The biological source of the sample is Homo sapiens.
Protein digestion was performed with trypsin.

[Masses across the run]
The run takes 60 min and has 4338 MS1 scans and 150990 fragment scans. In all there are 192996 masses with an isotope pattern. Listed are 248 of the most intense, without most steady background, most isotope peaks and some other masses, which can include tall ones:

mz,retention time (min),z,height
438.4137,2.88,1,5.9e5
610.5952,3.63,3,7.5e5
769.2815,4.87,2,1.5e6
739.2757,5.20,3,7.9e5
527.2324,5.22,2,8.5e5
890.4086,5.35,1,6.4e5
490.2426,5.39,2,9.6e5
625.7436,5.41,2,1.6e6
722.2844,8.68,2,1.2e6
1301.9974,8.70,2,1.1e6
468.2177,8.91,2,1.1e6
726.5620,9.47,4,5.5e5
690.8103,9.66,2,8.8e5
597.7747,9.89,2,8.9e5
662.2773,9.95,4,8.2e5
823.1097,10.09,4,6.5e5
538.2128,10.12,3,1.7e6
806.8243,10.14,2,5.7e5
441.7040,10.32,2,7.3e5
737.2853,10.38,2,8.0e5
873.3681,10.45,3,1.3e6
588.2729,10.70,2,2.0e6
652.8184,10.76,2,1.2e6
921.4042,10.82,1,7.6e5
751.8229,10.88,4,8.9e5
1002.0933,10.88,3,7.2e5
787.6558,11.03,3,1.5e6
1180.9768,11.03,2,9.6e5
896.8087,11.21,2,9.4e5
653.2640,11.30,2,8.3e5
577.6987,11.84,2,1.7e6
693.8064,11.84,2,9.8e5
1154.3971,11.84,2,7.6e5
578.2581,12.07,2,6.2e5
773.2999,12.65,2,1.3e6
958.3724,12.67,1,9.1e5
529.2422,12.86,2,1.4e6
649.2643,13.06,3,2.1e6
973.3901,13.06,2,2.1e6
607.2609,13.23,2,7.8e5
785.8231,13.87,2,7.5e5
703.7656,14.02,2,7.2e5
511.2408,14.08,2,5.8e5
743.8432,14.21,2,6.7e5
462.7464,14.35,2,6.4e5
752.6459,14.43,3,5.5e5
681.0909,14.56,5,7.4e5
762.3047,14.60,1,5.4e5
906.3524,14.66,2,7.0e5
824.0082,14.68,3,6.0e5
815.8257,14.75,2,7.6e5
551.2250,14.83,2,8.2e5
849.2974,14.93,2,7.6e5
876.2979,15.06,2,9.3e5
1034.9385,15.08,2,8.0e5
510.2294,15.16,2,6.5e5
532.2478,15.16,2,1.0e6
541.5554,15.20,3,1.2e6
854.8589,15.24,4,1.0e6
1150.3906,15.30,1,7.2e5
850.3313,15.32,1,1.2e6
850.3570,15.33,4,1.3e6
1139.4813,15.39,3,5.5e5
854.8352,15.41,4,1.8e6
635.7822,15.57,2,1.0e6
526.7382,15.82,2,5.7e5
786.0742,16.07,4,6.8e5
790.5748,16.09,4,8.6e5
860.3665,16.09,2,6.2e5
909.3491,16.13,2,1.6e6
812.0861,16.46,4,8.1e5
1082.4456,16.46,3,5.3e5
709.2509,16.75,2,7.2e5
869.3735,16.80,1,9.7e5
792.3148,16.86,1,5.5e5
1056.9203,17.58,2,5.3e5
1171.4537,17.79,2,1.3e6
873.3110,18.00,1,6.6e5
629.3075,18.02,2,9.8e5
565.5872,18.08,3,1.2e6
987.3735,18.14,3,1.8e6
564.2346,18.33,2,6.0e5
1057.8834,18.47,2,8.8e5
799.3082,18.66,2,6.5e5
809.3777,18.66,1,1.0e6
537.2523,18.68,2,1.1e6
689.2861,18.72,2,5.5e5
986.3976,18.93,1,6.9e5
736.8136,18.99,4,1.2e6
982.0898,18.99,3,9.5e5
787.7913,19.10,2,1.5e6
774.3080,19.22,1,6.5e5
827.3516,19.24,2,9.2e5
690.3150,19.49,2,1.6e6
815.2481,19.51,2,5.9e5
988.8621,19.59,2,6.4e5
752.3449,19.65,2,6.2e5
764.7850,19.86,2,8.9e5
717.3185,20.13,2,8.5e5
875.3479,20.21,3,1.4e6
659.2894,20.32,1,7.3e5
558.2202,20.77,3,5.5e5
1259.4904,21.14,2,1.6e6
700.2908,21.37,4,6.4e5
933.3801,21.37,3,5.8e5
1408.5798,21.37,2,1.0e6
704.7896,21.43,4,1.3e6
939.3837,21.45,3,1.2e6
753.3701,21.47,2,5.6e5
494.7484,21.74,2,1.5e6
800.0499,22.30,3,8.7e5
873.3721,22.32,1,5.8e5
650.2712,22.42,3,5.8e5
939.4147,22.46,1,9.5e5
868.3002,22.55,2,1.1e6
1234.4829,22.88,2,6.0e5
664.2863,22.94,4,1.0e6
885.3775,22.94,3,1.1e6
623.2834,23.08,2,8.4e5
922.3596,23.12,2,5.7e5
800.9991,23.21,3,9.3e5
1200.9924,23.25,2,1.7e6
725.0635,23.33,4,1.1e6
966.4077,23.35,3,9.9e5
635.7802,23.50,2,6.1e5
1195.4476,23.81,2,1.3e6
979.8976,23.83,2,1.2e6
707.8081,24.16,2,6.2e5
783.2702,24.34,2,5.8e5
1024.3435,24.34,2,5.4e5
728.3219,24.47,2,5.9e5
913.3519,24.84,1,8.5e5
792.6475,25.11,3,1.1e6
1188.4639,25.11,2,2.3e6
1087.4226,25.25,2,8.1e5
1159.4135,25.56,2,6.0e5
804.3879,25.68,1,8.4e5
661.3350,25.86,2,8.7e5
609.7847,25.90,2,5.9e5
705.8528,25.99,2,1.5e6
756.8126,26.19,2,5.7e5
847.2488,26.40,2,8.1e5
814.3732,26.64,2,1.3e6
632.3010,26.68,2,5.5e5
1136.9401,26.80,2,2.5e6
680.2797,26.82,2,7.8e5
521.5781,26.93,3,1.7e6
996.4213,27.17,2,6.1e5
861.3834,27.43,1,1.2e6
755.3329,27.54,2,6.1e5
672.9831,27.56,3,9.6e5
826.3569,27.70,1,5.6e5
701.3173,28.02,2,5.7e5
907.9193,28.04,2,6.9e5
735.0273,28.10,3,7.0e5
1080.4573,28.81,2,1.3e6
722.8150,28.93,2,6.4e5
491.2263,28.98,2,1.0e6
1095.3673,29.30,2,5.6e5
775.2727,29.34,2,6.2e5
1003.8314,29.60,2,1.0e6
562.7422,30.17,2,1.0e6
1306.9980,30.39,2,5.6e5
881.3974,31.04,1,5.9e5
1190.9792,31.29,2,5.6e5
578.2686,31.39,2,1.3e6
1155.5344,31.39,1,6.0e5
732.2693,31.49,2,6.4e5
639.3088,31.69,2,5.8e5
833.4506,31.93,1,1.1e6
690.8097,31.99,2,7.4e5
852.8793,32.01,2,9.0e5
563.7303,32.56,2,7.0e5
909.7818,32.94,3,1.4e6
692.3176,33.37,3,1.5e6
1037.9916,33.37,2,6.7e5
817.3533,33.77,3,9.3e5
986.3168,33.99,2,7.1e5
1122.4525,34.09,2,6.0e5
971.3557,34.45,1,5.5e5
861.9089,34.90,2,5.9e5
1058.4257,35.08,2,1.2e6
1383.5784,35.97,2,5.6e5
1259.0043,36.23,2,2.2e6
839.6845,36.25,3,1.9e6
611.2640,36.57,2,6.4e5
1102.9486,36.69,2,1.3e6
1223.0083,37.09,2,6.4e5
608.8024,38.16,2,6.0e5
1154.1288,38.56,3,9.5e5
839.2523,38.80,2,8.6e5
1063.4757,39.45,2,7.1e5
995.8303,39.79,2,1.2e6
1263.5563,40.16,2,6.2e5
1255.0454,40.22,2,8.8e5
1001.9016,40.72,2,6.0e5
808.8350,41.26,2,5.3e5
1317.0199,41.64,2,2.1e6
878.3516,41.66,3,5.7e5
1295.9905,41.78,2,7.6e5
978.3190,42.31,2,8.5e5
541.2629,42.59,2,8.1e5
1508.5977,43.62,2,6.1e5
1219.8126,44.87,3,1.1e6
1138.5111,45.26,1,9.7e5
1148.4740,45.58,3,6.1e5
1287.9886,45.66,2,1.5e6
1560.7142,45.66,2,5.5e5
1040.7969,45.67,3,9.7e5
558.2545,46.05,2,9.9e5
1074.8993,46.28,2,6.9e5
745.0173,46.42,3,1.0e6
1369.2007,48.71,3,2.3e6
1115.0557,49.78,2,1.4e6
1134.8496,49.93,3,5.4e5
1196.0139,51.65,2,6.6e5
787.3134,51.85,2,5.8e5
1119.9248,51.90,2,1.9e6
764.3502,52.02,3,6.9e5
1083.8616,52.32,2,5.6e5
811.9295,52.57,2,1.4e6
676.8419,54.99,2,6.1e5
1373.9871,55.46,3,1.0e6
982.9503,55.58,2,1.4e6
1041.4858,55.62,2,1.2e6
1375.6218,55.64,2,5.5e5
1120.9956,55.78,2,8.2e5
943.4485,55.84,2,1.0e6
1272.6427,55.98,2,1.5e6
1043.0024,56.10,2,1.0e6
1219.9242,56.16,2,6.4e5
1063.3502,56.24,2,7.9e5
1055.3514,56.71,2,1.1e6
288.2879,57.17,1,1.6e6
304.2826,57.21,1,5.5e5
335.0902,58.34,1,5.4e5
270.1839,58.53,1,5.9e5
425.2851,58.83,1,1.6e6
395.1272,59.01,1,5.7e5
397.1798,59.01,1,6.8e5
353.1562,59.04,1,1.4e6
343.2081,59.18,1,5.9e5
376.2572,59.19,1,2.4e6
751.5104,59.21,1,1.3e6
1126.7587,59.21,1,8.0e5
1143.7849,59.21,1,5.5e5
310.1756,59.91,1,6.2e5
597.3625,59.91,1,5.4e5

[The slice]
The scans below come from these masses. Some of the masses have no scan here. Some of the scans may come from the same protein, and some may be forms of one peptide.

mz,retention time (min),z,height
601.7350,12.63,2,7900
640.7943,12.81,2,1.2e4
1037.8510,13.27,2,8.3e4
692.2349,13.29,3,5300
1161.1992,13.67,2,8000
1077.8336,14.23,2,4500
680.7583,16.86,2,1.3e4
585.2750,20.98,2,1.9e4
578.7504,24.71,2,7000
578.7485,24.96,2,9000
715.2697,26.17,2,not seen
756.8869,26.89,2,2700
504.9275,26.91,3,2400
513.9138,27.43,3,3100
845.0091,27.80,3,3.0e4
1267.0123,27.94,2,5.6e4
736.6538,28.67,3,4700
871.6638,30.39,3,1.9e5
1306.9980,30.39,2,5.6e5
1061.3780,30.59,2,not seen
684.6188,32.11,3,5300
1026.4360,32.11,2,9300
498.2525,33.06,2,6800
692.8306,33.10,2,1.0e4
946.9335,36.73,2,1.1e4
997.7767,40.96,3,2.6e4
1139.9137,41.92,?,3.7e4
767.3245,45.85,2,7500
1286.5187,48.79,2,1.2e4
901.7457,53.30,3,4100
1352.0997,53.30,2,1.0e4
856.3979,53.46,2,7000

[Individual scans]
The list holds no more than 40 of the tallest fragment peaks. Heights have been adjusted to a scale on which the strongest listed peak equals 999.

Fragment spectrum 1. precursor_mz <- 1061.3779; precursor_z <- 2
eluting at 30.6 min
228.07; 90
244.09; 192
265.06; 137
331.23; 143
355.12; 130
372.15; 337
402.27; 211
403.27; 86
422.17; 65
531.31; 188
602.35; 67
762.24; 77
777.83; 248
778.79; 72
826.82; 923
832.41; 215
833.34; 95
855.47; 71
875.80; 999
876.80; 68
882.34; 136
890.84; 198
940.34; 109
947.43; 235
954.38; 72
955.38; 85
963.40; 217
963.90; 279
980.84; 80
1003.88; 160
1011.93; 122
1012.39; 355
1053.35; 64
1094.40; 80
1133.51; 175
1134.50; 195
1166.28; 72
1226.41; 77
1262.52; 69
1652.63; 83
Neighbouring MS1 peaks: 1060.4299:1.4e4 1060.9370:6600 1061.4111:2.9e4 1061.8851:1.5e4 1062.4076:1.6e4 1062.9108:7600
Suggested sequence: DQQPS(+79.97)GS(+79.97)EGEDDDAEAALK, 99%
Protein: THUMP domain-containing protein 1 (THUMPD1, Q9NXG2)
Annotation:
b2: 244.09
int PS(+79.97): 265.06
y3: 331.23
b3-NH3: 355.12
b3: 372.15
y4: 402.27
y5: 531.31
y6: 602.35
b7-H3PO4: 762.24
y16-H3PO4 2+: 826.82
y8: 832.41
y16 2+: 875.80
y17-H3PO4 2+: 890.84
y9: 947.43
y18 2+: 1003.88
precursor-H3PO4 2+: 1012.39
y11: 1133.51
y12: 1262.52
y16-H3PO4: 1652.63

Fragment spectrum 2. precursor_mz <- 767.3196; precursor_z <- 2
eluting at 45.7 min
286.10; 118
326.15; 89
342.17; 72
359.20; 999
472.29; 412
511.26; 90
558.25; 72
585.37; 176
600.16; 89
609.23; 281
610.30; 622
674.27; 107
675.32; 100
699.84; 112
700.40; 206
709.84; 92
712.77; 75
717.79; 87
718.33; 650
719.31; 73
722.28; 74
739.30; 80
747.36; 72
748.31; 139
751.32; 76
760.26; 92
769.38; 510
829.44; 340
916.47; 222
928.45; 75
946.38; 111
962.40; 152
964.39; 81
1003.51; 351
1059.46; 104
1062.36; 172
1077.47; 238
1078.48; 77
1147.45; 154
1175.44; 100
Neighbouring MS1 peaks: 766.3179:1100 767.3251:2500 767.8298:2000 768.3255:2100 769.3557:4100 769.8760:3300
Suggested sequence: SES(+79.97)FSSEDLIPSR, 80%; or S(+79.97)ESFSSEDLIPSR, 15%
The doubt is over which residue is modified.
Protein: Protein Daple (CCDC88C, Q9P219)
Annotation (best match):
b3-H3PO4: 286.10
y3-NH3: 342.17
y3: 359.20
y4: 472.29
y5: 585.37
b5-H2O: 600.16
y11-H3PO4 2+: 610.30
y6: 700.40
precursor-H3PO4 2+: 718.33
y7: 829.44
y8: 916.47
b9-H3PO4: 964.39
y9: 1003.51
b9: 1062.36
b10-H3PO4: 1077.47
a10: 1147.45
b10: 1175.44

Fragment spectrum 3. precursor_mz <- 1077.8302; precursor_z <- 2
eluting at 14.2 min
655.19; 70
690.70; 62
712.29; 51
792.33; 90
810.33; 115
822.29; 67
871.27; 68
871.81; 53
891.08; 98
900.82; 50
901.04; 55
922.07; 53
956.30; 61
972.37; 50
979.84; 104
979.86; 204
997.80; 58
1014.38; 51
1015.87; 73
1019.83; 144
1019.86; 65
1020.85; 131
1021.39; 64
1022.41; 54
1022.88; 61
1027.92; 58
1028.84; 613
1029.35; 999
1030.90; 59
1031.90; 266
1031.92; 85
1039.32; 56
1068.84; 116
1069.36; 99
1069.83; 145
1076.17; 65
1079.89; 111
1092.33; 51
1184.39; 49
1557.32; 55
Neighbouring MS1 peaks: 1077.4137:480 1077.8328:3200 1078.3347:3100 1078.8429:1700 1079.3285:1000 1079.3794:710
Suggested sequence: S(+79.97)LDDSEEDDDEDS(+79.97)GHSSR, 15%; or SLDDS(+79.97)EEDDDEDS(+79.97)GHSSR, 10%; or S(+79.97)LDDSEEDDDEDSGHS(+79.97)SR, 10%; or S(+79.97)LDDSEEDDDEDSGHSS(+79.97)R, 10%
The doubt is over which residue is modified.
Protein: Polycystin-2 (PKD2, Q13563), if the peptide is right
Annotation (best match):
y15-H2O 2+: 871.27
precursor-H3PO4 2+: 1028.84
precursor-H3PO4 2+ isotope: 1029.35
precursor-H2O 2+: 1068.84
y9: 1069.36
y10: 1184.39

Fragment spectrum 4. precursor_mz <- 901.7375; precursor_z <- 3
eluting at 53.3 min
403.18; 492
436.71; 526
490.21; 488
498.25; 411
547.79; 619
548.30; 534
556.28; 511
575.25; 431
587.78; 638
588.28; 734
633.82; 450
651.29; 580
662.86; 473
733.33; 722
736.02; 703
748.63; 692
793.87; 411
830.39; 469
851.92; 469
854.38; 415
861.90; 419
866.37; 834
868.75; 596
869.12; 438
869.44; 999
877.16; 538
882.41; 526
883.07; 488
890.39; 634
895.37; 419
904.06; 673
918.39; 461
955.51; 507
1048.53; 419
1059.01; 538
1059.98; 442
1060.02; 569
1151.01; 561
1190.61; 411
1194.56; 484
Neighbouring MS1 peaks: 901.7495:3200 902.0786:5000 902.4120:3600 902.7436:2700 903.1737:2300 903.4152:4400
Suggested sequence: STVDSPPWQLESSDPAS(+79.97)PAASQPLR, 30%; or STVDSPPWQLESSDPASPAAS(+79.97)QPLR, 25%
The doubt is over which residue is modified.
Protein: Protein Daple (CCDC88C, Q9P219), if the peptide is right
Annotation (best match):
b4: 403.18
b5: 490.21
y11 2+: 587.78
y11 2+ isotope: 588.28
y19 2+: 1059.01
y21 2+: 1151.01

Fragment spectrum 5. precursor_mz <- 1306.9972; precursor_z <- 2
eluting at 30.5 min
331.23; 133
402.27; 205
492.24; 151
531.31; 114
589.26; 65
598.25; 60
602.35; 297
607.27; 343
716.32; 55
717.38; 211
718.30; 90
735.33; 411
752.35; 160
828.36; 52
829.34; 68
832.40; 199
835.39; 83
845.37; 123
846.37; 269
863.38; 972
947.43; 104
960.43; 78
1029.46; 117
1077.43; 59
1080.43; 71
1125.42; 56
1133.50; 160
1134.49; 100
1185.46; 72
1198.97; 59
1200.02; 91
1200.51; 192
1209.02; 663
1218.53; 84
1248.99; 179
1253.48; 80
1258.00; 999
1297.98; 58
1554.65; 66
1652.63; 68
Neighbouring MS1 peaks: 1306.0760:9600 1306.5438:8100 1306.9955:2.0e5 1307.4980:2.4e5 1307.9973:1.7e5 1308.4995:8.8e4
Relative to scan 1, this peptide measures about 491.24 Da heavier. Recurring here: that scan's y3, y4, y5, y6, y8, y9 and y11. Shifted by that mass: scan 1's b2 to 735.33 (b6 here), b3 to 863.38 (b7 here).
Suggested sequence: FTDKDQQPS(+79.97)GS(+79.97)EGEDDDAEAALK, 99%
Protein: THUMP domain-containing protein 1 (THUMPD1, Q9NXG2)
Annotation:
y3: 331.23
y4: 402.27
b4: 492.24
y5: 531.31
b5-H2O: 589.26
y6: 602.35
b5: 607.27
y7: 717.38
b6-NH3: 718.30
b6: 735.33
y8: 832.40
a7: 835.39
b7-H2O: 845.37
b7-NH3: 846.37
b7: 863.38
y9: 947.43
b8: 960.43
b9-H3PO4: 1029.46
y20 2+: 1125.42
y11: 1133.50
b11-H3PO4: 1253.48
precursor-H3PO4 2+: 1258.00
precursor-H2O 2+: 1297.98
y16-H3PO4: 1652.63

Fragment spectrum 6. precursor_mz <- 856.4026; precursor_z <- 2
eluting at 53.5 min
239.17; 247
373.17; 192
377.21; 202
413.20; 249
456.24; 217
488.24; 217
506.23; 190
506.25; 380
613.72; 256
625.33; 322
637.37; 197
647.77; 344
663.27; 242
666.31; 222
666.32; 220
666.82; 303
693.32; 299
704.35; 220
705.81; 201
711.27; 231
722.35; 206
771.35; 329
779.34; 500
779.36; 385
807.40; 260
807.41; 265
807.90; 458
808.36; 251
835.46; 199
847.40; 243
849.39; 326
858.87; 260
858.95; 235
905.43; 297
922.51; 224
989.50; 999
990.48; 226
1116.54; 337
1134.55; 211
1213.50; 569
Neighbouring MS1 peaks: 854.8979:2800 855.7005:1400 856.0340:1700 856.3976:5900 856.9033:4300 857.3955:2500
Suggested sequence: GLLSQGS(+79.97)PLSWEETK, 95%
Protein: Glutamate--cysteine ligase catalytic subunit (GCLC, P48506)
Annotation:
y3: 377.21
y4-H2O: 488.24
y4: 506.25
b7-H3PO4: 625.33
y12-H2O 2+: 705.81
y13-H3PO4 2+: 722.35
y13 2+: 771.35
y6: 779.36
precursor-H3PO4 2+: 807.41
precursor-H2O 2+: 847.40
b10-H3PO4: 922.51
y8: 989.50
y10: 1213.50

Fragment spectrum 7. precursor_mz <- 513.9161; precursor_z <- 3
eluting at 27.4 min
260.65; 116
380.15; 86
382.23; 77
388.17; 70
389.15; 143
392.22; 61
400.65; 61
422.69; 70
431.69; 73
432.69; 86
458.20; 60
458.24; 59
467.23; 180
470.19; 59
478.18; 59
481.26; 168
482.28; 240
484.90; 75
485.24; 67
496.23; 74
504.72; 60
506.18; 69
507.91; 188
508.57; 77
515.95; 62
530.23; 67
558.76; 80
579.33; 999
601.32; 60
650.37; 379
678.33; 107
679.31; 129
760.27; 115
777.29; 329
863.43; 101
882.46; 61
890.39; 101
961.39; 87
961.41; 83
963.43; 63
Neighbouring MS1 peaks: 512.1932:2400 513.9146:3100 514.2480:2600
Suggested sequence: SPGRS(+79.97)PDLAPHLGR, 70%; or S(+79.97)PGRSPDLAPHLGR, 20%
The doubt is over which residue is modified.
Protein: Protein Daple (CCDC88C, Q9P219)
Annotation (best match):
b7-H2O 2+: 380.15
y7 2+: 382.23
b7 2+: 389.15
b5-H3PO4: 467.23
int PGRS(+79.97): 478.18
precursor-H3PO4 3+: 481.26
y4: 482.28
precursor-H2O 3+: 507.91
y5: 579.33
y6: 650.37
y12 2+: 678.33
b7-H3PO4: 679.31
b7-NH3: 760.27
b7: 777.29
b9-H3PO4: 863.43
b8: 890.39
b9: 961.41

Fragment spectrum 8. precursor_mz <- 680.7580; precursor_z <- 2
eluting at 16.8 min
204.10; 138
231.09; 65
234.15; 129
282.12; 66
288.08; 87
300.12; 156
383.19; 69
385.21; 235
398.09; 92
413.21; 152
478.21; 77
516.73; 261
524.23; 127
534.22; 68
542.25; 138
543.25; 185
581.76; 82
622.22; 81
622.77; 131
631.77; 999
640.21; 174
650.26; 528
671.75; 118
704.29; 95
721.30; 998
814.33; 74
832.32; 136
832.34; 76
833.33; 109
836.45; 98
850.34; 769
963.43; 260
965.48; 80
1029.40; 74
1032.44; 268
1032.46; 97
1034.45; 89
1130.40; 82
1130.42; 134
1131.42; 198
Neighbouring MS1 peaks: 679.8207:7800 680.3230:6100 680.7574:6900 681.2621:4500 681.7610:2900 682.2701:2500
Suggested sequence: TES(+79.97)LEAGDDESK, 99%
Protein: Isoform 2 of Zinc finger CCCH domain-containing protein 13 (ZC3H13, Q5T200-2)
Annotation:
b2: 231.09
y2: 234.15
int GDD: 288.08
b3-H3PO4: 300.12
b4-H3PO4: 413.21
y4: 478.21
y10-H3PO4 2+: 516.73
b5-H3PO4: 542.25
b5-H2O: 622.22
precursor-H3PO4 2+: 631.77
b5: 640.21
y6: 650.26
precursor-H2O 2+: 671.75
y7: 721.30
y8-H2O: 832.34
y8: 850.34
y9: 963.43
b10-H3PO4: 1029.40
y10-H3PO4: 1032.44
y10: 1130.42

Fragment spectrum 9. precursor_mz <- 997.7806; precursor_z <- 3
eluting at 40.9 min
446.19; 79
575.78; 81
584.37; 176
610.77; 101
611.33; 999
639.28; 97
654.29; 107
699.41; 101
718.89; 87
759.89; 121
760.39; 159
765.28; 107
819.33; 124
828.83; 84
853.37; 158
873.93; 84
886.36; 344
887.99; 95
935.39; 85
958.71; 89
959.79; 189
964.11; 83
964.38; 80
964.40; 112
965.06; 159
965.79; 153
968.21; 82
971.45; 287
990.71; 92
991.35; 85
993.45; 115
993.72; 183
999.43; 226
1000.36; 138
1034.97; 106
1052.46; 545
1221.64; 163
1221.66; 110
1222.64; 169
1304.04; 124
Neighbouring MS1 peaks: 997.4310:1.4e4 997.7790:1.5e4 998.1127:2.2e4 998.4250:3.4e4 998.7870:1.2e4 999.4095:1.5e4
Suggested sequence: no confident match

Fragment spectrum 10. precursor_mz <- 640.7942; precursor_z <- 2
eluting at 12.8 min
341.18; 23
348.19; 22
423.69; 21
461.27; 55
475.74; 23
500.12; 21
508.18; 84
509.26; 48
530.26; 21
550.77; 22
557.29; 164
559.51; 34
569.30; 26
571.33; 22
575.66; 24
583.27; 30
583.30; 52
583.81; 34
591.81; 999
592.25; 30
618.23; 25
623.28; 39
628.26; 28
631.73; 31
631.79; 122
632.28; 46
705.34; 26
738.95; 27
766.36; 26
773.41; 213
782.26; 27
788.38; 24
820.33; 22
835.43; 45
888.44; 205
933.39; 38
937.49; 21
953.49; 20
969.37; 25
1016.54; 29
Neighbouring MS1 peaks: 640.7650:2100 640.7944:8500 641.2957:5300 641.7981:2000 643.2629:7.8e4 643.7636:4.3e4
Suggested sequence: S(+79.97)PKDPSQLNSK, 99%
Protein: THUMP domain-containing protein 1 (THUMPD1, Q9NXG2)
Annotation:
int PKD: 341.18
y3: 348.19
y4: 461.27
b4: 508.18
y10 2+: 557.29
y5-H2O: 571.33
precursor-H3PO4 2+: 591.81
precursor-H2O 2+: 631.79
precursor-NH3 2+: 632.28
y7: 773.41
b7: 820.33
b8-H3PO4: 835.43
y8: 888.44
b8: 933.39
y9: 1016.54

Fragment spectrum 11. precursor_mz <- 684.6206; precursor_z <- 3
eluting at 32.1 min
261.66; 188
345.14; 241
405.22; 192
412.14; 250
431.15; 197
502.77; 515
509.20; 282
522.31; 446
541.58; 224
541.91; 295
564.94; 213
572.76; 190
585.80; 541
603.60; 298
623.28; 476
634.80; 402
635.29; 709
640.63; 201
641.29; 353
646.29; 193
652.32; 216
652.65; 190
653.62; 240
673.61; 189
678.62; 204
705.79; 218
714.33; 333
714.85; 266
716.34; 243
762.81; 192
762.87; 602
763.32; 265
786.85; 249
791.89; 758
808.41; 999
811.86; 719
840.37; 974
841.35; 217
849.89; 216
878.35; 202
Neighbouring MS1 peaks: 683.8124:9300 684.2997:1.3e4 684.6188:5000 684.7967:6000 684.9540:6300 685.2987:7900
Suggested sequence: EDQGPPC(+57.02)PS(+79.97)PVGGGDPLHR, 90%
Protein: Polycystin-2 (PKD2, Q13563)
Annotation:
y4 2+: 261.66
a3: 345.14
y10 2+: 502.77
b5-H2O: 509.20
y4: 522.31
y12-H3PO4 2+: 585.80
y12 2+: 634.80
precursor-H2O 3+: 678.62
y13-H2O 2+: 705.79
y14-H3PO4 2+: 714.33
y15-H3PO4 2+: 762.87
y14 2+: 763.32
y8: 808.41
y15 2+: 811.86
y16 2+: 840.37

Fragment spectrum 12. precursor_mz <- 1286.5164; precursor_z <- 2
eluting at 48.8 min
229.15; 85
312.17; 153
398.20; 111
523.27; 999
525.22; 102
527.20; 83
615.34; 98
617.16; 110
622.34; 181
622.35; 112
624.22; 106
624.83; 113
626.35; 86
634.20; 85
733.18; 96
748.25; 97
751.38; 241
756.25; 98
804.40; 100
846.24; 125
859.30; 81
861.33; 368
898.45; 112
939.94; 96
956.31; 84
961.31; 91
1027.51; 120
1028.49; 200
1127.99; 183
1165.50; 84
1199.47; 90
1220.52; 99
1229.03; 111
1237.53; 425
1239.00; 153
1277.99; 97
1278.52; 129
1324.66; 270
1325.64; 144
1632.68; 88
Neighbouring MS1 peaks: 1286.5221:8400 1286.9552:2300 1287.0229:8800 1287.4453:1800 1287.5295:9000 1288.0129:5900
Suggested sequence: GYNS(+79.97)DDNLC(+57.02)EPSLEFEVPNHR, 75%; or GY(+79.97)NSDDNLC(+57.02)EPSLEFEVPNHR, 20%
The doubt is over which residue is modified.
Protein: Protein Daple (CCDC88C, Q9P219)
Annotation (best match):
y2: 312.17
y4: 523.27
b5: 617.16
y5: 622.34
b7-H3PO4: 748.25
y6: 751.38
b7: 846.24
b8-H3PO4: 861.33
y7: 898.45
y8: 1027.51
b20 2+: 1199.47
precursor-H3PO4 2+: 1237.53
precursor-NH3 2+: 1277.99
y11: 1324.66

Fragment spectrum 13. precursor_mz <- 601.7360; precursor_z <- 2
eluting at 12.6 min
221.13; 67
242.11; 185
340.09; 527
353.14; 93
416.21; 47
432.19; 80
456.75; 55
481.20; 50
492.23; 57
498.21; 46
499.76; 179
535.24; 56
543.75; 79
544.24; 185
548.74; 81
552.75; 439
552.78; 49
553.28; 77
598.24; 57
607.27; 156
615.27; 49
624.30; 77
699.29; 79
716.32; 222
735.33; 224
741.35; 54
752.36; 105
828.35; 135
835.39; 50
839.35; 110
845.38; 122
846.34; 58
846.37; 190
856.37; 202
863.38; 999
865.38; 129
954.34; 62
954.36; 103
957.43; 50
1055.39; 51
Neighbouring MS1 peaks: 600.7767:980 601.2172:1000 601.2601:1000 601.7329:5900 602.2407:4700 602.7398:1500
Compared with scan 5, the neutral mass is about 1410.52 Da lighter. Recurring here: that scan's b4, b5, b6 and b7.
Suggested sequence: FTDKDQQPS(+79.97)G, 99%
Protein: THUMP domain-containing protein 1 (THUMPD1, Q9NXG2)
Annotation:
a2: 221.13
y3-H3PO4: 242.11
y3: 340.09
b7 2+: 432.19
b4: 492.23
precursor-H3PO4 2+: 552.75
b5: 607.27
b6: 735.33
y7-H3PO4: 741.35
a7: 835.39
b7-H2O: 845.38
b7-NH3: 846.37
y8-H3PO4: 856.37
b7: 863.38
y8: 954.36
y9-H3PO4: 957.43
y9: 1055.39

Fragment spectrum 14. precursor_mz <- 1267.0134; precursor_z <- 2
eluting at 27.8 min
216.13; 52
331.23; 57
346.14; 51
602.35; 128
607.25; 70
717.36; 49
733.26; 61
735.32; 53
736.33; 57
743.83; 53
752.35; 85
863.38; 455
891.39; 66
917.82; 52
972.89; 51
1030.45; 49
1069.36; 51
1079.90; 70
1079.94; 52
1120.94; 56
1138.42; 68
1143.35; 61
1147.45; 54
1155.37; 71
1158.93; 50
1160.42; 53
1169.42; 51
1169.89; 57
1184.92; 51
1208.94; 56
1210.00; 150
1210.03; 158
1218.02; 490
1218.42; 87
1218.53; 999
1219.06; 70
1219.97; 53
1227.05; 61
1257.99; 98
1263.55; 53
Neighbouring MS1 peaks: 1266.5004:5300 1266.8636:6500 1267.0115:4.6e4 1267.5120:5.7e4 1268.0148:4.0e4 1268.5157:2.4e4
Suggested sequence: FTDKDQQPS(+79.97)GSEGEDDDAEAALK, 30%; or FTDKDQQPSGS(+79.97)EGEDDDAEAALK, 30%
The doubt is over which residue is modified.
Protein: THUMP domain-containing protein 1 (THUMPD1, Q9NXG2), if the peptide is right
Annotation (best match):
y3: 331.23
b3-H2O: 346.14
y6: 602.35
b6: 735.32
b7: 863.38
precursor-H3PO4 2+: 1218.02
precursor-H3PO4 2+ isotope: 1218.53
precursor-H2O 2+: 1257.99

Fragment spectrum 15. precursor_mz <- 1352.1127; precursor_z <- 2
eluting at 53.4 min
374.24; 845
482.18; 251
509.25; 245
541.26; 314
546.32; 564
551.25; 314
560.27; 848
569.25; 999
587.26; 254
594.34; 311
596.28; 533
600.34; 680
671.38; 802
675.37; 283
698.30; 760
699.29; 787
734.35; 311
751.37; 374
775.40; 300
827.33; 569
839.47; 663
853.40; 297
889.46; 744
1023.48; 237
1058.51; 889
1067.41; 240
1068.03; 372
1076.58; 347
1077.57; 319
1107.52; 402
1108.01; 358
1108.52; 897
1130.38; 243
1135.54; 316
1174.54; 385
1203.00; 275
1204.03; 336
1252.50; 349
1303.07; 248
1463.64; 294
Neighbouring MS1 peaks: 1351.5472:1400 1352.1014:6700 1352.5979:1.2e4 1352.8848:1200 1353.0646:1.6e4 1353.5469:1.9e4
Suggested sequence: STVDSPPWQLESSDPAS(+79.97)PAASQPLR, 90%
Protein: Protein Daple (CCDC88C, Q9P219)
Annotation:
int PPWQ: 509.25
b6-H2O: 569.25
b6: 587.26
y5: 600.34
y6: 671.38
int PPWQLE: 751.37
y8: 839.47
y16 2+: 853.40
y20-H3PO4 2+: 1058.51
y11-H3PO4: 1076.58
y20 2+: 1107.52
y11: 1174.54
y14: 1463.64

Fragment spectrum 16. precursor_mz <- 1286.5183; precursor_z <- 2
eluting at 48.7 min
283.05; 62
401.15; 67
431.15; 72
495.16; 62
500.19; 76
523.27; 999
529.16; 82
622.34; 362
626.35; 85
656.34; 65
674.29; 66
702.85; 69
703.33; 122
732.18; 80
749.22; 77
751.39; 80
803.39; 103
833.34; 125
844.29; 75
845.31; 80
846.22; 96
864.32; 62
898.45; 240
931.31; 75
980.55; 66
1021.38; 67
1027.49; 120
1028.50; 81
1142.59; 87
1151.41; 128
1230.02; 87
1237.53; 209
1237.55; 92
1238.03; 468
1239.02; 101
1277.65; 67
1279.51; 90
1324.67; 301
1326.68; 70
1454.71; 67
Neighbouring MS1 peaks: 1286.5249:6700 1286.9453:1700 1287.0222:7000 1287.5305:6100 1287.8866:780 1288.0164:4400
Suggested sequence: GYNS(+79.97)DDNLC(+57.02)EPSLEFEVPNHR, 50%; or GY(+79.97)NSDDNLC(+57.02)EPSLEFEVPNHR, 40%
The doubt is over which residue is modified.
Protein: Protein Daple (CCDC88C, Q9P219)
Annotation (best match):
y4: 523.27
y5: 622.34
b6: 732.18
y6: 751.39
b7: 846.22
y7: 898.45
b9-H3PO4: 1021.38
y8: 1027.49
precursor-H3PO4 2+: 1237.53
precursor-H3PO4 2+ isotope: 1238.03
y11: 1324.67

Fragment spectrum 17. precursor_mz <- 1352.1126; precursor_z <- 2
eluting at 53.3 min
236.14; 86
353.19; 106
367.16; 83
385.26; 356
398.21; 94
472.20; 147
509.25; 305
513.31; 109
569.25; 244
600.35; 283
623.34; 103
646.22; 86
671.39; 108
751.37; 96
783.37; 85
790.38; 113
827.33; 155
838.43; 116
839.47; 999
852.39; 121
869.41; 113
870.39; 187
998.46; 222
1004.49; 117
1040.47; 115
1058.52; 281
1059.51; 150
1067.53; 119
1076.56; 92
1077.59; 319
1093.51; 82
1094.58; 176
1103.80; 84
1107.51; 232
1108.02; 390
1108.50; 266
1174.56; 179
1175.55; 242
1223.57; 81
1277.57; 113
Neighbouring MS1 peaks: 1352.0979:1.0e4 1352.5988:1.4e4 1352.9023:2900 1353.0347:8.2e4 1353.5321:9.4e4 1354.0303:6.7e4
The same precursor as scan 15 and at about the same time. Shared peaks include scan 15's y5, y6, y8, y11 and y20 2+.
Suggested sequence: STVDSPPWQLESSDPAS(+79.97)PAASQPLR, 55%; or STVDSPPWQLESS(+79.97)DPASPAASQPLR, 20%; or STVDSPPWQLES(+79.97)SDPASPAASQPLR, 15%
The doubt is over which residue is modified.
Protein: Protein Daple (CCDC88C, Q9P219)
Annotation (best match):
y3: 385.26
b5-H2O: 472.20
y4: 513.31
b6-H2O: 569.25
y5: 600.35
y6: 671.39
y8: 839.47
b8-H2O: 852.39
b8: 870.39
b9: 998.46
y20-H3PO4 2+: 1058.52
y10-H2O: 1059.51
b10-H2O: 1093.51
y20 2+: 1107.51
y20 2+ isotope: 1108.02
y11: 1174.56
y11 isotope: 1175.55
b11-NH3: 1223.57

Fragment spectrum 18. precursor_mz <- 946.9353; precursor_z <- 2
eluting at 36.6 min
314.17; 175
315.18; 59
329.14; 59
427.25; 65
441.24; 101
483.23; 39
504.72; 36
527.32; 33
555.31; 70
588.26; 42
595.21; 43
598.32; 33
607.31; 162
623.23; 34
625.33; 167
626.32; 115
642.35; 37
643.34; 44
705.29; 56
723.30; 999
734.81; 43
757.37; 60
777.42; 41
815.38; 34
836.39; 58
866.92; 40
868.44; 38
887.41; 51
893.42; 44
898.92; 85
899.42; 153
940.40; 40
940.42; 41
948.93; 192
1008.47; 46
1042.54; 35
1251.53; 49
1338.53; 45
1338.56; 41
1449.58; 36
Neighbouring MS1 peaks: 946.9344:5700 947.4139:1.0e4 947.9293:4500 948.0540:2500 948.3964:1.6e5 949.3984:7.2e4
Suggested sequence: AELLQSDENGIPSS(+79.97)PQK, 95%
Protein: Equilibrative nucleoside transporter 2 (SLC29A2, Q14542)
Annotation:
b3: 314.17
b4: 427.25
y4-H3PO4: 441.24
a5: 527.32
b5: 555.31
y6-H3PO4: 625.33
b6: 642.35
y6-H2O: 705.29
y6: 723.30
b7: 757.37
y7: 836.39
y8: 893.42
y11: 1251.53
y12: 1338.56
y13-NH3: 1449.58

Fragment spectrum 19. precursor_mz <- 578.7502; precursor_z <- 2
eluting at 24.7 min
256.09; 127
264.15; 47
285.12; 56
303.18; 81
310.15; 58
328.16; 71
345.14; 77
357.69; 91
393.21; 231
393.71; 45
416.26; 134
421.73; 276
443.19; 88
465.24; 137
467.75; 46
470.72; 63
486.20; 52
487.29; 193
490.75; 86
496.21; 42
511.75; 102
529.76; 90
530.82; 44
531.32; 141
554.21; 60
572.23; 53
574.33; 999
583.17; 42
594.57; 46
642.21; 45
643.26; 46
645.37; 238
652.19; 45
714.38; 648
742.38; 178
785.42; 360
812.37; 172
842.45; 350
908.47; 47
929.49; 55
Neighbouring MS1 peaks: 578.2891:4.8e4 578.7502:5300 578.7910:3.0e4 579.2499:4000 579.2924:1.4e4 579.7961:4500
Suggested sequence: (+42.01)-SSGAS(+79.97)ASALQR, 99%
Protein: Guanine nucleotide-binding protein G(I)/G(S)/G(O) subunit gamma-10 (GNG10, P50151)
Annotation:
b3-H2O: 256.09
y2: 303.18
b4: 345.14
y7-H3PO4 2+: 357.69
y8-H3PO4 2+: 393.21
y3: 416.26
y9-H3PO4 2+: 421.73
y10-H3PO4 2+: 465.24
y9 2+: 470.72
y4: 487.29
precursor-H3PO4 2+: 529.76
b7-H3PO4: 572.23
y5: 574.33
b6: 583.17
b8-H3PO4: 643.26
y6: 645.37
b7-H2O: 652.19
y7-H3PO4: 714.38
y8-H3PO4: 785.42
y7: 812.37
y9-H3PO4: 842.45
y10-H3PO4: 929.49

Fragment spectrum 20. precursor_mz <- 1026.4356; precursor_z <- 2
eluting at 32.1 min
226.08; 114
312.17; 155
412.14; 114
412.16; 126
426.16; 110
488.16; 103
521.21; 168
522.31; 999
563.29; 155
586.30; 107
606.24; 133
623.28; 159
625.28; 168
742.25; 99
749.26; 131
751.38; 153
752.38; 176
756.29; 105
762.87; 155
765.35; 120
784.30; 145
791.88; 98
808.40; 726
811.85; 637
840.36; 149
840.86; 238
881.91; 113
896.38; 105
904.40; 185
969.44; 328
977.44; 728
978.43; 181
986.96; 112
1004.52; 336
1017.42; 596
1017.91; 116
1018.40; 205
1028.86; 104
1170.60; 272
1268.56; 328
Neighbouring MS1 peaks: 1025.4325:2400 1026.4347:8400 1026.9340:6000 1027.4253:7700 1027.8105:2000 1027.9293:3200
The same neutral mass as scan 11, at another charge and at about the same time. Shared peaks include that scan's y4, y8, y15 2+ and y16 2+.
Suggested sequence: EDQGPPC(+57.02)PS(+79.97)PVGGGDPLHR, 99%
Protein: Polycystin-2 (PKD2, Q13563)
Annotation:
y2: 312.17
b4-H2O: 412.14
int GPPC(+57.02): 412.16
y4: 522.31
b6-H2O: 606.24
y7: 751.38
a7: 756.29
y15-H3PO4 2+: 762.87
b7: 784.30
y8: 808.40
y15 2+: 811.85
y16 2+: 840.36
y16 2+ isotope: 840.86
y17 2+: 904.40
precursor-H3PO4 2+: 977.44
y10: 1004.52
precursor-H2O 2+: 1017.42
precursor-NH3 2+: 1017.91
precursor-NH3 2+ isotope: 1018.40
y12-H3PO4: 1170.60
y12: 1268.56

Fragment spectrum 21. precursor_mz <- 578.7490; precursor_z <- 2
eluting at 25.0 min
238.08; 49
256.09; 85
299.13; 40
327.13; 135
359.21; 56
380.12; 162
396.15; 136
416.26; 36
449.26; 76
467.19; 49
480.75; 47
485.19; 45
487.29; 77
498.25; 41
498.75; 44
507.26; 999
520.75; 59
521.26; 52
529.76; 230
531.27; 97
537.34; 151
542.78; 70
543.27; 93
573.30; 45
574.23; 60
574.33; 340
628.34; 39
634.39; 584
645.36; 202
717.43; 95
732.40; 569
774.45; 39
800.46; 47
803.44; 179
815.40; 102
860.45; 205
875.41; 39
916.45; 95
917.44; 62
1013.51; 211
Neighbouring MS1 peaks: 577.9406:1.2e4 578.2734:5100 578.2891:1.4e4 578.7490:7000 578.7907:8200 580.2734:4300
Same precursor as scan 19 and at about the same time. A modification may sit on another residue here, which would move the fragments between the two sites. Shared peaks include that scan's y3, y4, y5 and y6.
Suggested sequence: (+42.01)-S(+79.97)SGASASALQR, 55%; or (+42.01)-SS(+79.97)GASASALQR, 45%
The doubt is over which residue is modified.
Protein: Guanine nucleotide-binding protein G(I)/G(S)/G(O) subunit gamma-10 (GNG10, P50151)
Annotation (best match):
b3-H3PO4: 256.09
b4-H3PO4: 327.13
y3: 416.26
b6-H3PO4: 485.19
y4: 487.29
precursor-H3PO4 2+: 529.76
y5: 574.33
y6-NH3: 628.34
y6: 645.36
y7: 732.40
y8: 803.44
y9: 860.45

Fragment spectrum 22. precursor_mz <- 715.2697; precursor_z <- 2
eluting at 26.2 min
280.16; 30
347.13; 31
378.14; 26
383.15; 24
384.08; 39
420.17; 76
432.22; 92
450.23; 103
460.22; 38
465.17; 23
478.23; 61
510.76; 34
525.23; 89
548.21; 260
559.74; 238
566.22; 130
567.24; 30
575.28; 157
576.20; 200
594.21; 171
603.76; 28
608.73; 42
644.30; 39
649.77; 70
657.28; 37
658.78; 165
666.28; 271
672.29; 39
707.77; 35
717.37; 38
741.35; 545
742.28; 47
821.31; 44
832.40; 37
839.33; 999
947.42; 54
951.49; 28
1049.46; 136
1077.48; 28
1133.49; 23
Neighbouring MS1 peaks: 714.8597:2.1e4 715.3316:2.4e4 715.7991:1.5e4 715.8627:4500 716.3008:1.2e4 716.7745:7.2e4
Compared with scan 1, this peptide measures about 692.22 Da lighter. Recurring here: scan 1's y8, y9 and y11.
Suggested sequence: S(+79.97)EGEDDDAEAALK, 80%
Protein: THUMP domain-containing protein 1 (THUMPD1, Q9NXG2), if the peptide is right
Annotation:
precursor-H3PO4 2+: 666.28
y7: 717.37
y8: 832.40
y9: 947.42
y11: 1133.49

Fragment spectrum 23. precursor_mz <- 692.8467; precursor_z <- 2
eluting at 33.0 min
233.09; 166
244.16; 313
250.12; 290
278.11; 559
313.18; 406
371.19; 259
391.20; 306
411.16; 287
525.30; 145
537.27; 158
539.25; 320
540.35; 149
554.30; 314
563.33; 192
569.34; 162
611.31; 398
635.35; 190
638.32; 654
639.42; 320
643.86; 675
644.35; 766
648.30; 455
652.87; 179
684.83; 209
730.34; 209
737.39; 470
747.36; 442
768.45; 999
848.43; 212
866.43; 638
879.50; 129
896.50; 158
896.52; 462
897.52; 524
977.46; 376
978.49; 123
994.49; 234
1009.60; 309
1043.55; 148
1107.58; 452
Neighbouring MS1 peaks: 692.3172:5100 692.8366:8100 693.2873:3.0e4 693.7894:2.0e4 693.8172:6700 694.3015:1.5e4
Suggested sequence: YNLQEVVKS(+79.97)PK, 99%
Protein: THUMP domain-containing protein 1 (THUMPD1, Q9NXG2)
Annotation:
y2: 244.16
a2: 250.12
b2: 278.11
y3-H3PO4: 313.18
b3: 391.20
y3: 411.16
y4: 539.25
y5-H3PO4: 540.35
y9 2+: 554.30
y10 2+: 611.31
y5: 638.32
y6-H3PO4: 639.42
precursor-H3PO4 2+: 643.86
precursor-H3PO4 2+ isotope: 644.35
b5: 648.30
b6-NH3: 730.34
y6: 737.39
b6: 747.36
y7-H3PO4: 768.45
y7-H2O: 848.43
y7: 866.43
y8-H3PO4: 896.52
y8-H3PO4 isotope: 897.52
y8-NH3: 977.46
y8: 994.49
y9-H3PO4: 1009.60
b9-H3PO4: 1043.55
y9: 1107.58

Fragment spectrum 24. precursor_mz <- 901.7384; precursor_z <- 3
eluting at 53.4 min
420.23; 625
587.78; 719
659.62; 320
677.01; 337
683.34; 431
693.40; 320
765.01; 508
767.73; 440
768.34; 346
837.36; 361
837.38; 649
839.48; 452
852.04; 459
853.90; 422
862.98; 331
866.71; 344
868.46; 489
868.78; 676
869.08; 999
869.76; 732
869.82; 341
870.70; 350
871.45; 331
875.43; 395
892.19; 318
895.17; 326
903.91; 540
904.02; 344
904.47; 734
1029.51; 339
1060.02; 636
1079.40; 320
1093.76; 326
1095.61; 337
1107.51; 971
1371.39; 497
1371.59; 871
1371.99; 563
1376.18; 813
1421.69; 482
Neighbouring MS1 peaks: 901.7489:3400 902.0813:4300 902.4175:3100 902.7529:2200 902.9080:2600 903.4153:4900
Suggested sequence: STVDSPPWQLESSDPAS(+79.97)PAASQPLR, 55%
Protein: Protein Daple (CCDC88C, Q9P219), if the peptide is right
Annotation:
y8 2+: 420.23
y11 2+: 587.78
y14-H3PO4 2+: 683.34
y8: 839.48
precursor-H3PO4 3+: 869.08
y20 2+: 1107.51

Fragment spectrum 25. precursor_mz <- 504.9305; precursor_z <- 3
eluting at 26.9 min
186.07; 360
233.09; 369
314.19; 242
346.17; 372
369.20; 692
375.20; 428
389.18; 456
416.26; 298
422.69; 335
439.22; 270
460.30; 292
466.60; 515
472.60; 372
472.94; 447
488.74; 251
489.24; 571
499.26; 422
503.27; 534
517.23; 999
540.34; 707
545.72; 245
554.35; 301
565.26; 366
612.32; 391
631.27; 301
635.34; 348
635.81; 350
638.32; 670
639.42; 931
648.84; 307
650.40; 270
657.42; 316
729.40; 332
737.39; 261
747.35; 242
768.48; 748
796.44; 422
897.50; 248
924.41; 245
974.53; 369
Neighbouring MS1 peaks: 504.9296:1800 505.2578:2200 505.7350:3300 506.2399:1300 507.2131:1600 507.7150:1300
Suggested sequence: KYNLQEVVKS(+79.97)PK, 90%
Protein: THUMP domain-containing protein 1 (THUMPD1, Q9NXG2)
Annotation:
y6 2+: 369.20
b3-NH3: 389.18
y8-H2O 2+: 488.74
y8-NH3 2+: 489.24
precursor-NH3 3+: 499.26
y5-H3PO4: 540.34
y5: 638.32
y6-H3PO4: 639.42
y6: 737.39
y7-H3PO4: 768.48
b8: 974.53

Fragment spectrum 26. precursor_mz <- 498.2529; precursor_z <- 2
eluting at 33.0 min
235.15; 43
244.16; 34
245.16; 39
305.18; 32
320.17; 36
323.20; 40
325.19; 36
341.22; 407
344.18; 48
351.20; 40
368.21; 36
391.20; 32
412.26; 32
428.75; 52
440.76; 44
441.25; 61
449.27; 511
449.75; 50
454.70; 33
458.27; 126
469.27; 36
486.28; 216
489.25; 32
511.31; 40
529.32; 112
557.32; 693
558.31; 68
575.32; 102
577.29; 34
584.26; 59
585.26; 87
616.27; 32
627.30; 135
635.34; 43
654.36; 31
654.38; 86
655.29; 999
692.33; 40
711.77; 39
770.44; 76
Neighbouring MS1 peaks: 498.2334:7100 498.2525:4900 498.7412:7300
Suggested sequence: RFS(+79.97)LAPPK, 95%
Protein: Protein Daple (CCDC88C, Q9P219)
Annotation:
y2: 244.16
y3: 341.22
y4: 412.26
precursor-H3PO4 2+: 449.27
b4-H3PO4: 486.28
precursor-H2O 2+: 489.25
b5-H3PO4: 557.32
b4: 584.26
a5: 627.30
b6-H3PO4: 654.38
b5: 655.29
y6: 692.33

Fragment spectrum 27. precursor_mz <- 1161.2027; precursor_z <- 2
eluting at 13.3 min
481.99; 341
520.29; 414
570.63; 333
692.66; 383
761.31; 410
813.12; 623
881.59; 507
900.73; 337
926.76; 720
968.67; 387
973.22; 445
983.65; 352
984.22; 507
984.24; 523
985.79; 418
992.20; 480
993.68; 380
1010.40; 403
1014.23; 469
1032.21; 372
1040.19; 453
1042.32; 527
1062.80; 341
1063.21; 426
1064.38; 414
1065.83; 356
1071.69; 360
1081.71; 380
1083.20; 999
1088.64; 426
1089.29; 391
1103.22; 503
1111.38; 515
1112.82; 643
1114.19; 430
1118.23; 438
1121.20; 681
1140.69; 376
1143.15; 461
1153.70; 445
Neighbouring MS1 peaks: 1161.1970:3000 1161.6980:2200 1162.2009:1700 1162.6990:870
Suggested sequence: LKPPVWYLRSLVQNLLLIR, 60%
Protein: Mitogen-activated protein kinase kinase kinase 15 (MAP3K15, Q6ZN16), if the peptide is right
Annotation:
y9: 1081.71
b9: 1153.70

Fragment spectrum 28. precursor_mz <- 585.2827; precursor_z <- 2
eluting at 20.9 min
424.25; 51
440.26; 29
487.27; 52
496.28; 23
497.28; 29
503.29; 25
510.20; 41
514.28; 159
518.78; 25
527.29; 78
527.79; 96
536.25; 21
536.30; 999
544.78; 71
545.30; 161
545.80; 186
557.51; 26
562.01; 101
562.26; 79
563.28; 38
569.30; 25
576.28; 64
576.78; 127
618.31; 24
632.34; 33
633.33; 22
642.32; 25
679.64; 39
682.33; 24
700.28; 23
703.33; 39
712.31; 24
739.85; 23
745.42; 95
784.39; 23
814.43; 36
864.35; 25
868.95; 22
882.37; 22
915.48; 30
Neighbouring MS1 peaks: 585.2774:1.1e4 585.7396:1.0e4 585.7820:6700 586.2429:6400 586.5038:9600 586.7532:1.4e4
Suggested sequence: RTS(+79.97)IETNIR, 85%; or RT(+79.97)SIETNIR, 15%
The doubt is over which residue is modified.
Protein: POU domain, class 2, transcription factor 1 (POU2F1, P14859) (or a close relative)
Annotation (best match):
b4-H3PO4: 440.26
y4: 503.29
precursor-H3PO4 2+: 536.30
b5-H3PO4: 569.30
precursor-H2O 2+: 576.28
precursor-NH3 2+: 576.78
y5: 632.34
y6: 745.42
b7-H3PO4: 784.39
y7-H3PO4: 814.43
b7-H2O: 864.35
b7: 882.37
y8-H3PO4: 915.48

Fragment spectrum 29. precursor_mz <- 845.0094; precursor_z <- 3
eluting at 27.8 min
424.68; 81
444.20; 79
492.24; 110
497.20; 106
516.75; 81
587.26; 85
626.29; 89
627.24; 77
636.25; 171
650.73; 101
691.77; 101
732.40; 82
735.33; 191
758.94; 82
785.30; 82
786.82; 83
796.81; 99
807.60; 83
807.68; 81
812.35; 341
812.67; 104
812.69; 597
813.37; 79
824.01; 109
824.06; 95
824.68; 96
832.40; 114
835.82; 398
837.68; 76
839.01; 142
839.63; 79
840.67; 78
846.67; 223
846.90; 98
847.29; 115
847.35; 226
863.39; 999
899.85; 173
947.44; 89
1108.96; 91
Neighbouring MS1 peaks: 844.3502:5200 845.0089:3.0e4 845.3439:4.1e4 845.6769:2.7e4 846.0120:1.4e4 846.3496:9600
Compared with scan 5, this peptide measures about 79.97 Da lighter. The peaks in common include that scan's b4, b6, b7 and y8.
Suggested sequence: FTDKDQQPSGS(+79.97)EGEDDDAEAALK, 55%; or FTDKDQQPS(+79.97)GSEGEDDDAEAALK, 35%
The doubt is over which residue is modified.
Protein: THUMP domain-containing protein 1 (THUMPD1, Q9NXG2)
Annotation (best match):
b4: 492.24
b11-H3PO4 2+: 587.26
b11-H2O 2+: 627.24
b11 2+: 636.25
b12-H2O 2+: 691.77
b6: 735.33
precursor-H3PO4 3+: 812.35
precursor-H3PO4 3+ isotope: 812.69
y8: 832.40
y16 2+: 835.82
precursor-H2O 3+: 839.01
b7: 863.39
y17 2+: 899.85

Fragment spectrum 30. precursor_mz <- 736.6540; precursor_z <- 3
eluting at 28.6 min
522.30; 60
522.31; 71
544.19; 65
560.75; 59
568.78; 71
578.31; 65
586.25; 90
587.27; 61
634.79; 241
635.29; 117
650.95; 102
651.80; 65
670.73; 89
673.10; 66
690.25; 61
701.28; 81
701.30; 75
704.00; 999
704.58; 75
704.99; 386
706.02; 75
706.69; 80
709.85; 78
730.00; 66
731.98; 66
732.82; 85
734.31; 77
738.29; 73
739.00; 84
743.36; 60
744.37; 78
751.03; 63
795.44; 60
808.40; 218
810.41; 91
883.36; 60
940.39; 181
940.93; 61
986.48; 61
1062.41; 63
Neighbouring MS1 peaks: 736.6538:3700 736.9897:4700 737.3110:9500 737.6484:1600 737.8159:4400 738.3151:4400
Compared with scan 20, the neutral mass is about 156.08 Da heavier. Shared peaks include that scan's y4 and y8. Shifted by that mass: scan 20's b7 to 940.39 (b8 here).
Suggested sequence: REDQGPPC(+57.02)PS(+79.97)PVGGGDPLHR, 60%
Protein: Polycystin-2 (PKD2, Q13563), if the peptide is right
Annotation:
y4: 522.31
b5: 586.25
y12 2+: 634.79
b12-H3PO4 2+: 651.80
precursor-H3PO4 3+: 704.00
y8: 808.40
b17-H2O 2+: 883.36
b8: 940.39

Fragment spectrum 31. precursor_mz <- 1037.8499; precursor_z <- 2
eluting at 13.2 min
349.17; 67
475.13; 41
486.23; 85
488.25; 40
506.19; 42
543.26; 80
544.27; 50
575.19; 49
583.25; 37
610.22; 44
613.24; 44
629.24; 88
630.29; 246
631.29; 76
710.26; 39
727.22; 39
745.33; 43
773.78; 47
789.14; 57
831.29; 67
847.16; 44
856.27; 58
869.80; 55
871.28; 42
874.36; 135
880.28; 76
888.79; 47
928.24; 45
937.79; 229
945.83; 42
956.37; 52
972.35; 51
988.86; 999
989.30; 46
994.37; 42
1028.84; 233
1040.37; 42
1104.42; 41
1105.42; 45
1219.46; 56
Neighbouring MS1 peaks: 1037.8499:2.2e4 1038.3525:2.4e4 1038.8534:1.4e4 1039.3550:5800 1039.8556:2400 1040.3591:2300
Suggested sequence: SLDDS(+79.97)EEDDDEDSGHSSR, 99%
Protein: Polycystin-2 (PKD2, Q13563)
Annotation:
int EDDD: 475.13
y4: 486.23
y5: 543.26
y11 2+: 610.22
b6-H3PO4: 629.24
y6: 630.29
b6: 727.22
y7: 745.33
y14-H3PO4 2+: 773.78
y15-H3PO4 2+: 831.29
b7: 856.27
y15-H2O 2+: 871.28
y8: 874.36
y15 2+: 880.28
y16 2+: 937.79
y9-NH3: 972.35
precursor-H3PO4 2+: 988.86
precursor-H2O 2+: 1028.84
y10: 1104.42
y10 isotope: 1105.42
y11: 1219.46

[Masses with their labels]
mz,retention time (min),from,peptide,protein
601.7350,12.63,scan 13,FTDKDQQPS(+79.97)G,THUMPD1
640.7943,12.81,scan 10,S(+79.97)PKDPSQLNSK,THUMPD1
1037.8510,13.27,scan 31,SLDDS(+79.97)EEDDDEDSGHSSR,PKD2
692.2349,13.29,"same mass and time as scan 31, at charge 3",SLDDS(+79.97)EEDDDEDSGHSSR,PKD2
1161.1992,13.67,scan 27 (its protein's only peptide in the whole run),LKPPVWYLRSLVQNLLLIR (uncertain),"MAP3K15, if the peptide is right (rests on one peptide)"
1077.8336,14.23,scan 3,S(+79.97)LDDSEEDDDEDS(+79.97)GHSSR (only a guess),"PKD2, if the peptide is right"
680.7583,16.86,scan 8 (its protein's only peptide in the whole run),TES(+79.97)LEAGDDESK,ZC3H13 (rests on one peptide)
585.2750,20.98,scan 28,RTS(+79.97)IETNIR (site uncertain),POU2F1 (or a close relative)
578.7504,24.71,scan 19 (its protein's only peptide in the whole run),(+42.01)-SSGAS(+79.97)ASALQR,GNG10 (rests on one peptide)
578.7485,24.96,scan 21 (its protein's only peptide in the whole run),(+42.01)-S(+79.97)SGASASALQR (site uncertain),GNG10 (rests on one peptide)
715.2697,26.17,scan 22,S(+79.97)EGEDDDAEAALK (uncertain),"THUMPD1, if the peptide is right"
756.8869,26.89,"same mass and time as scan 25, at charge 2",KYNLQEVVKS(+79.97)PK,THUMPD1
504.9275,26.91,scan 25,KYNLQEVVKS(+79.97)PK,THUMPD1
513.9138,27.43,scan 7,SPGRS(+79.97)PDLAPHLGR (site uncertain),CCDC88C
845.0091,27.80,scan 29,FTDKDQQPSGS(+79.97)EGEDDDAEAALK (site uncertain),THUMPD1
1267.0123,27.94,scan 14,FTDKDQQPS(+79.97)GSEGEDDDAEAALK (only a guess),"THUMPD1, if the peptide is right"
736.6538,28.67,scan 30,REDQGPPC(+57.02)PS(+79.97)PVGGGDPLHR (uncertain),"PKD2, if the peptide is right"
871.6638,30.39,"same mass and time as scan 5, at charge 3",FTDKDQQPS(+79.97)GS(+79.97)EGEDDDAEAALK,THUMPD1
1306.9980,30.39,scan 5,FTDKDQQPS(+79.97)GS(+79.97)EGEDDDAEAALK,THUMPD1
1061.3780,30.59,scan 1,DQQPS(+79.97)GS(+79.97)EGEDDDAEAALK,THUMPD1
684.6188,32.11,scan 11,EDQGPPC(+57.02)PS(+79.97)PVGGGDPLHR,PKD2
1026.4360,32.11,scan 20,EDQGPPC(+57.02)PS(+79.97)PVGGGDPLHR,PKD2
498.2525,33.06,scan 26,RFS(+79.97)LAPPK,CCDC88C
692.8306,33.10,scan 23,YNLQEVVKS(+79.97)PK,THUMPD1
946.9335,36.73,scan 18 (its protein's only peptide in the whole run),AELLQSDENGIPSS(+79.97)PQK,SLC29A2 (rests on one peptide)
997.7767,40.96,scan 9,unassigned,-
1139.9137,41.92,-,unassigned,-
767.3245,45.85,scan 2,SES(+79.97)FSSEDLIPSR (site uncertain),CCDC88C
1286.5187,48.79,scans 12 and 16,GYNS(+79.97)DDNLC(+57.02)EPSLEFEVPNHR (site uncertain),CCDC88C
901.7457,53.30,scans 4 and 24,STVDSPPWQLESSDPAS(+79.97)PAASQPLR (uncertain),"CCDC88C, if the peptide is right"
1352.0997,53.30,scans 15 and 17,STVDSPPWQLESSDPAS(+79.97)PAASQPLR,CCDC88C
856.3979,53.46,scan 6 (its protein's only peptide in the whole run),GLLSQGS(+79.97)PLSWEETK,GCLC (rests on one peptide)

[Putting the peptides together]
- Scans 1, 5, 10, 13, 23, 25 and 29: 6 peptides of THUMP domain-containing protein 1 (THUMPD1, Q9NXG2). These scans cover residues 78-100 and 261-280 of its 353 residues. Scans 14 and 22 may belong here too.
- Scans 2, 7, 12, 15, 16, 17 and 26: 5 peptides of Protein Daple (CCDC88C, Q9P219). These scans cover residues 1428-1452, 1544-1564, 1599-1611, 1885-1892 and 1981-1994 of its 2028 residues. Scans 4 and 24 may belong here too.
- Scans 11, 20 and 31: 2 peptides of Polycystin-2 (PKD2, Q13563). These scans cover residues 158-176 and 808-825 of its 968 residues. Scans 3 and 30 may belong here too.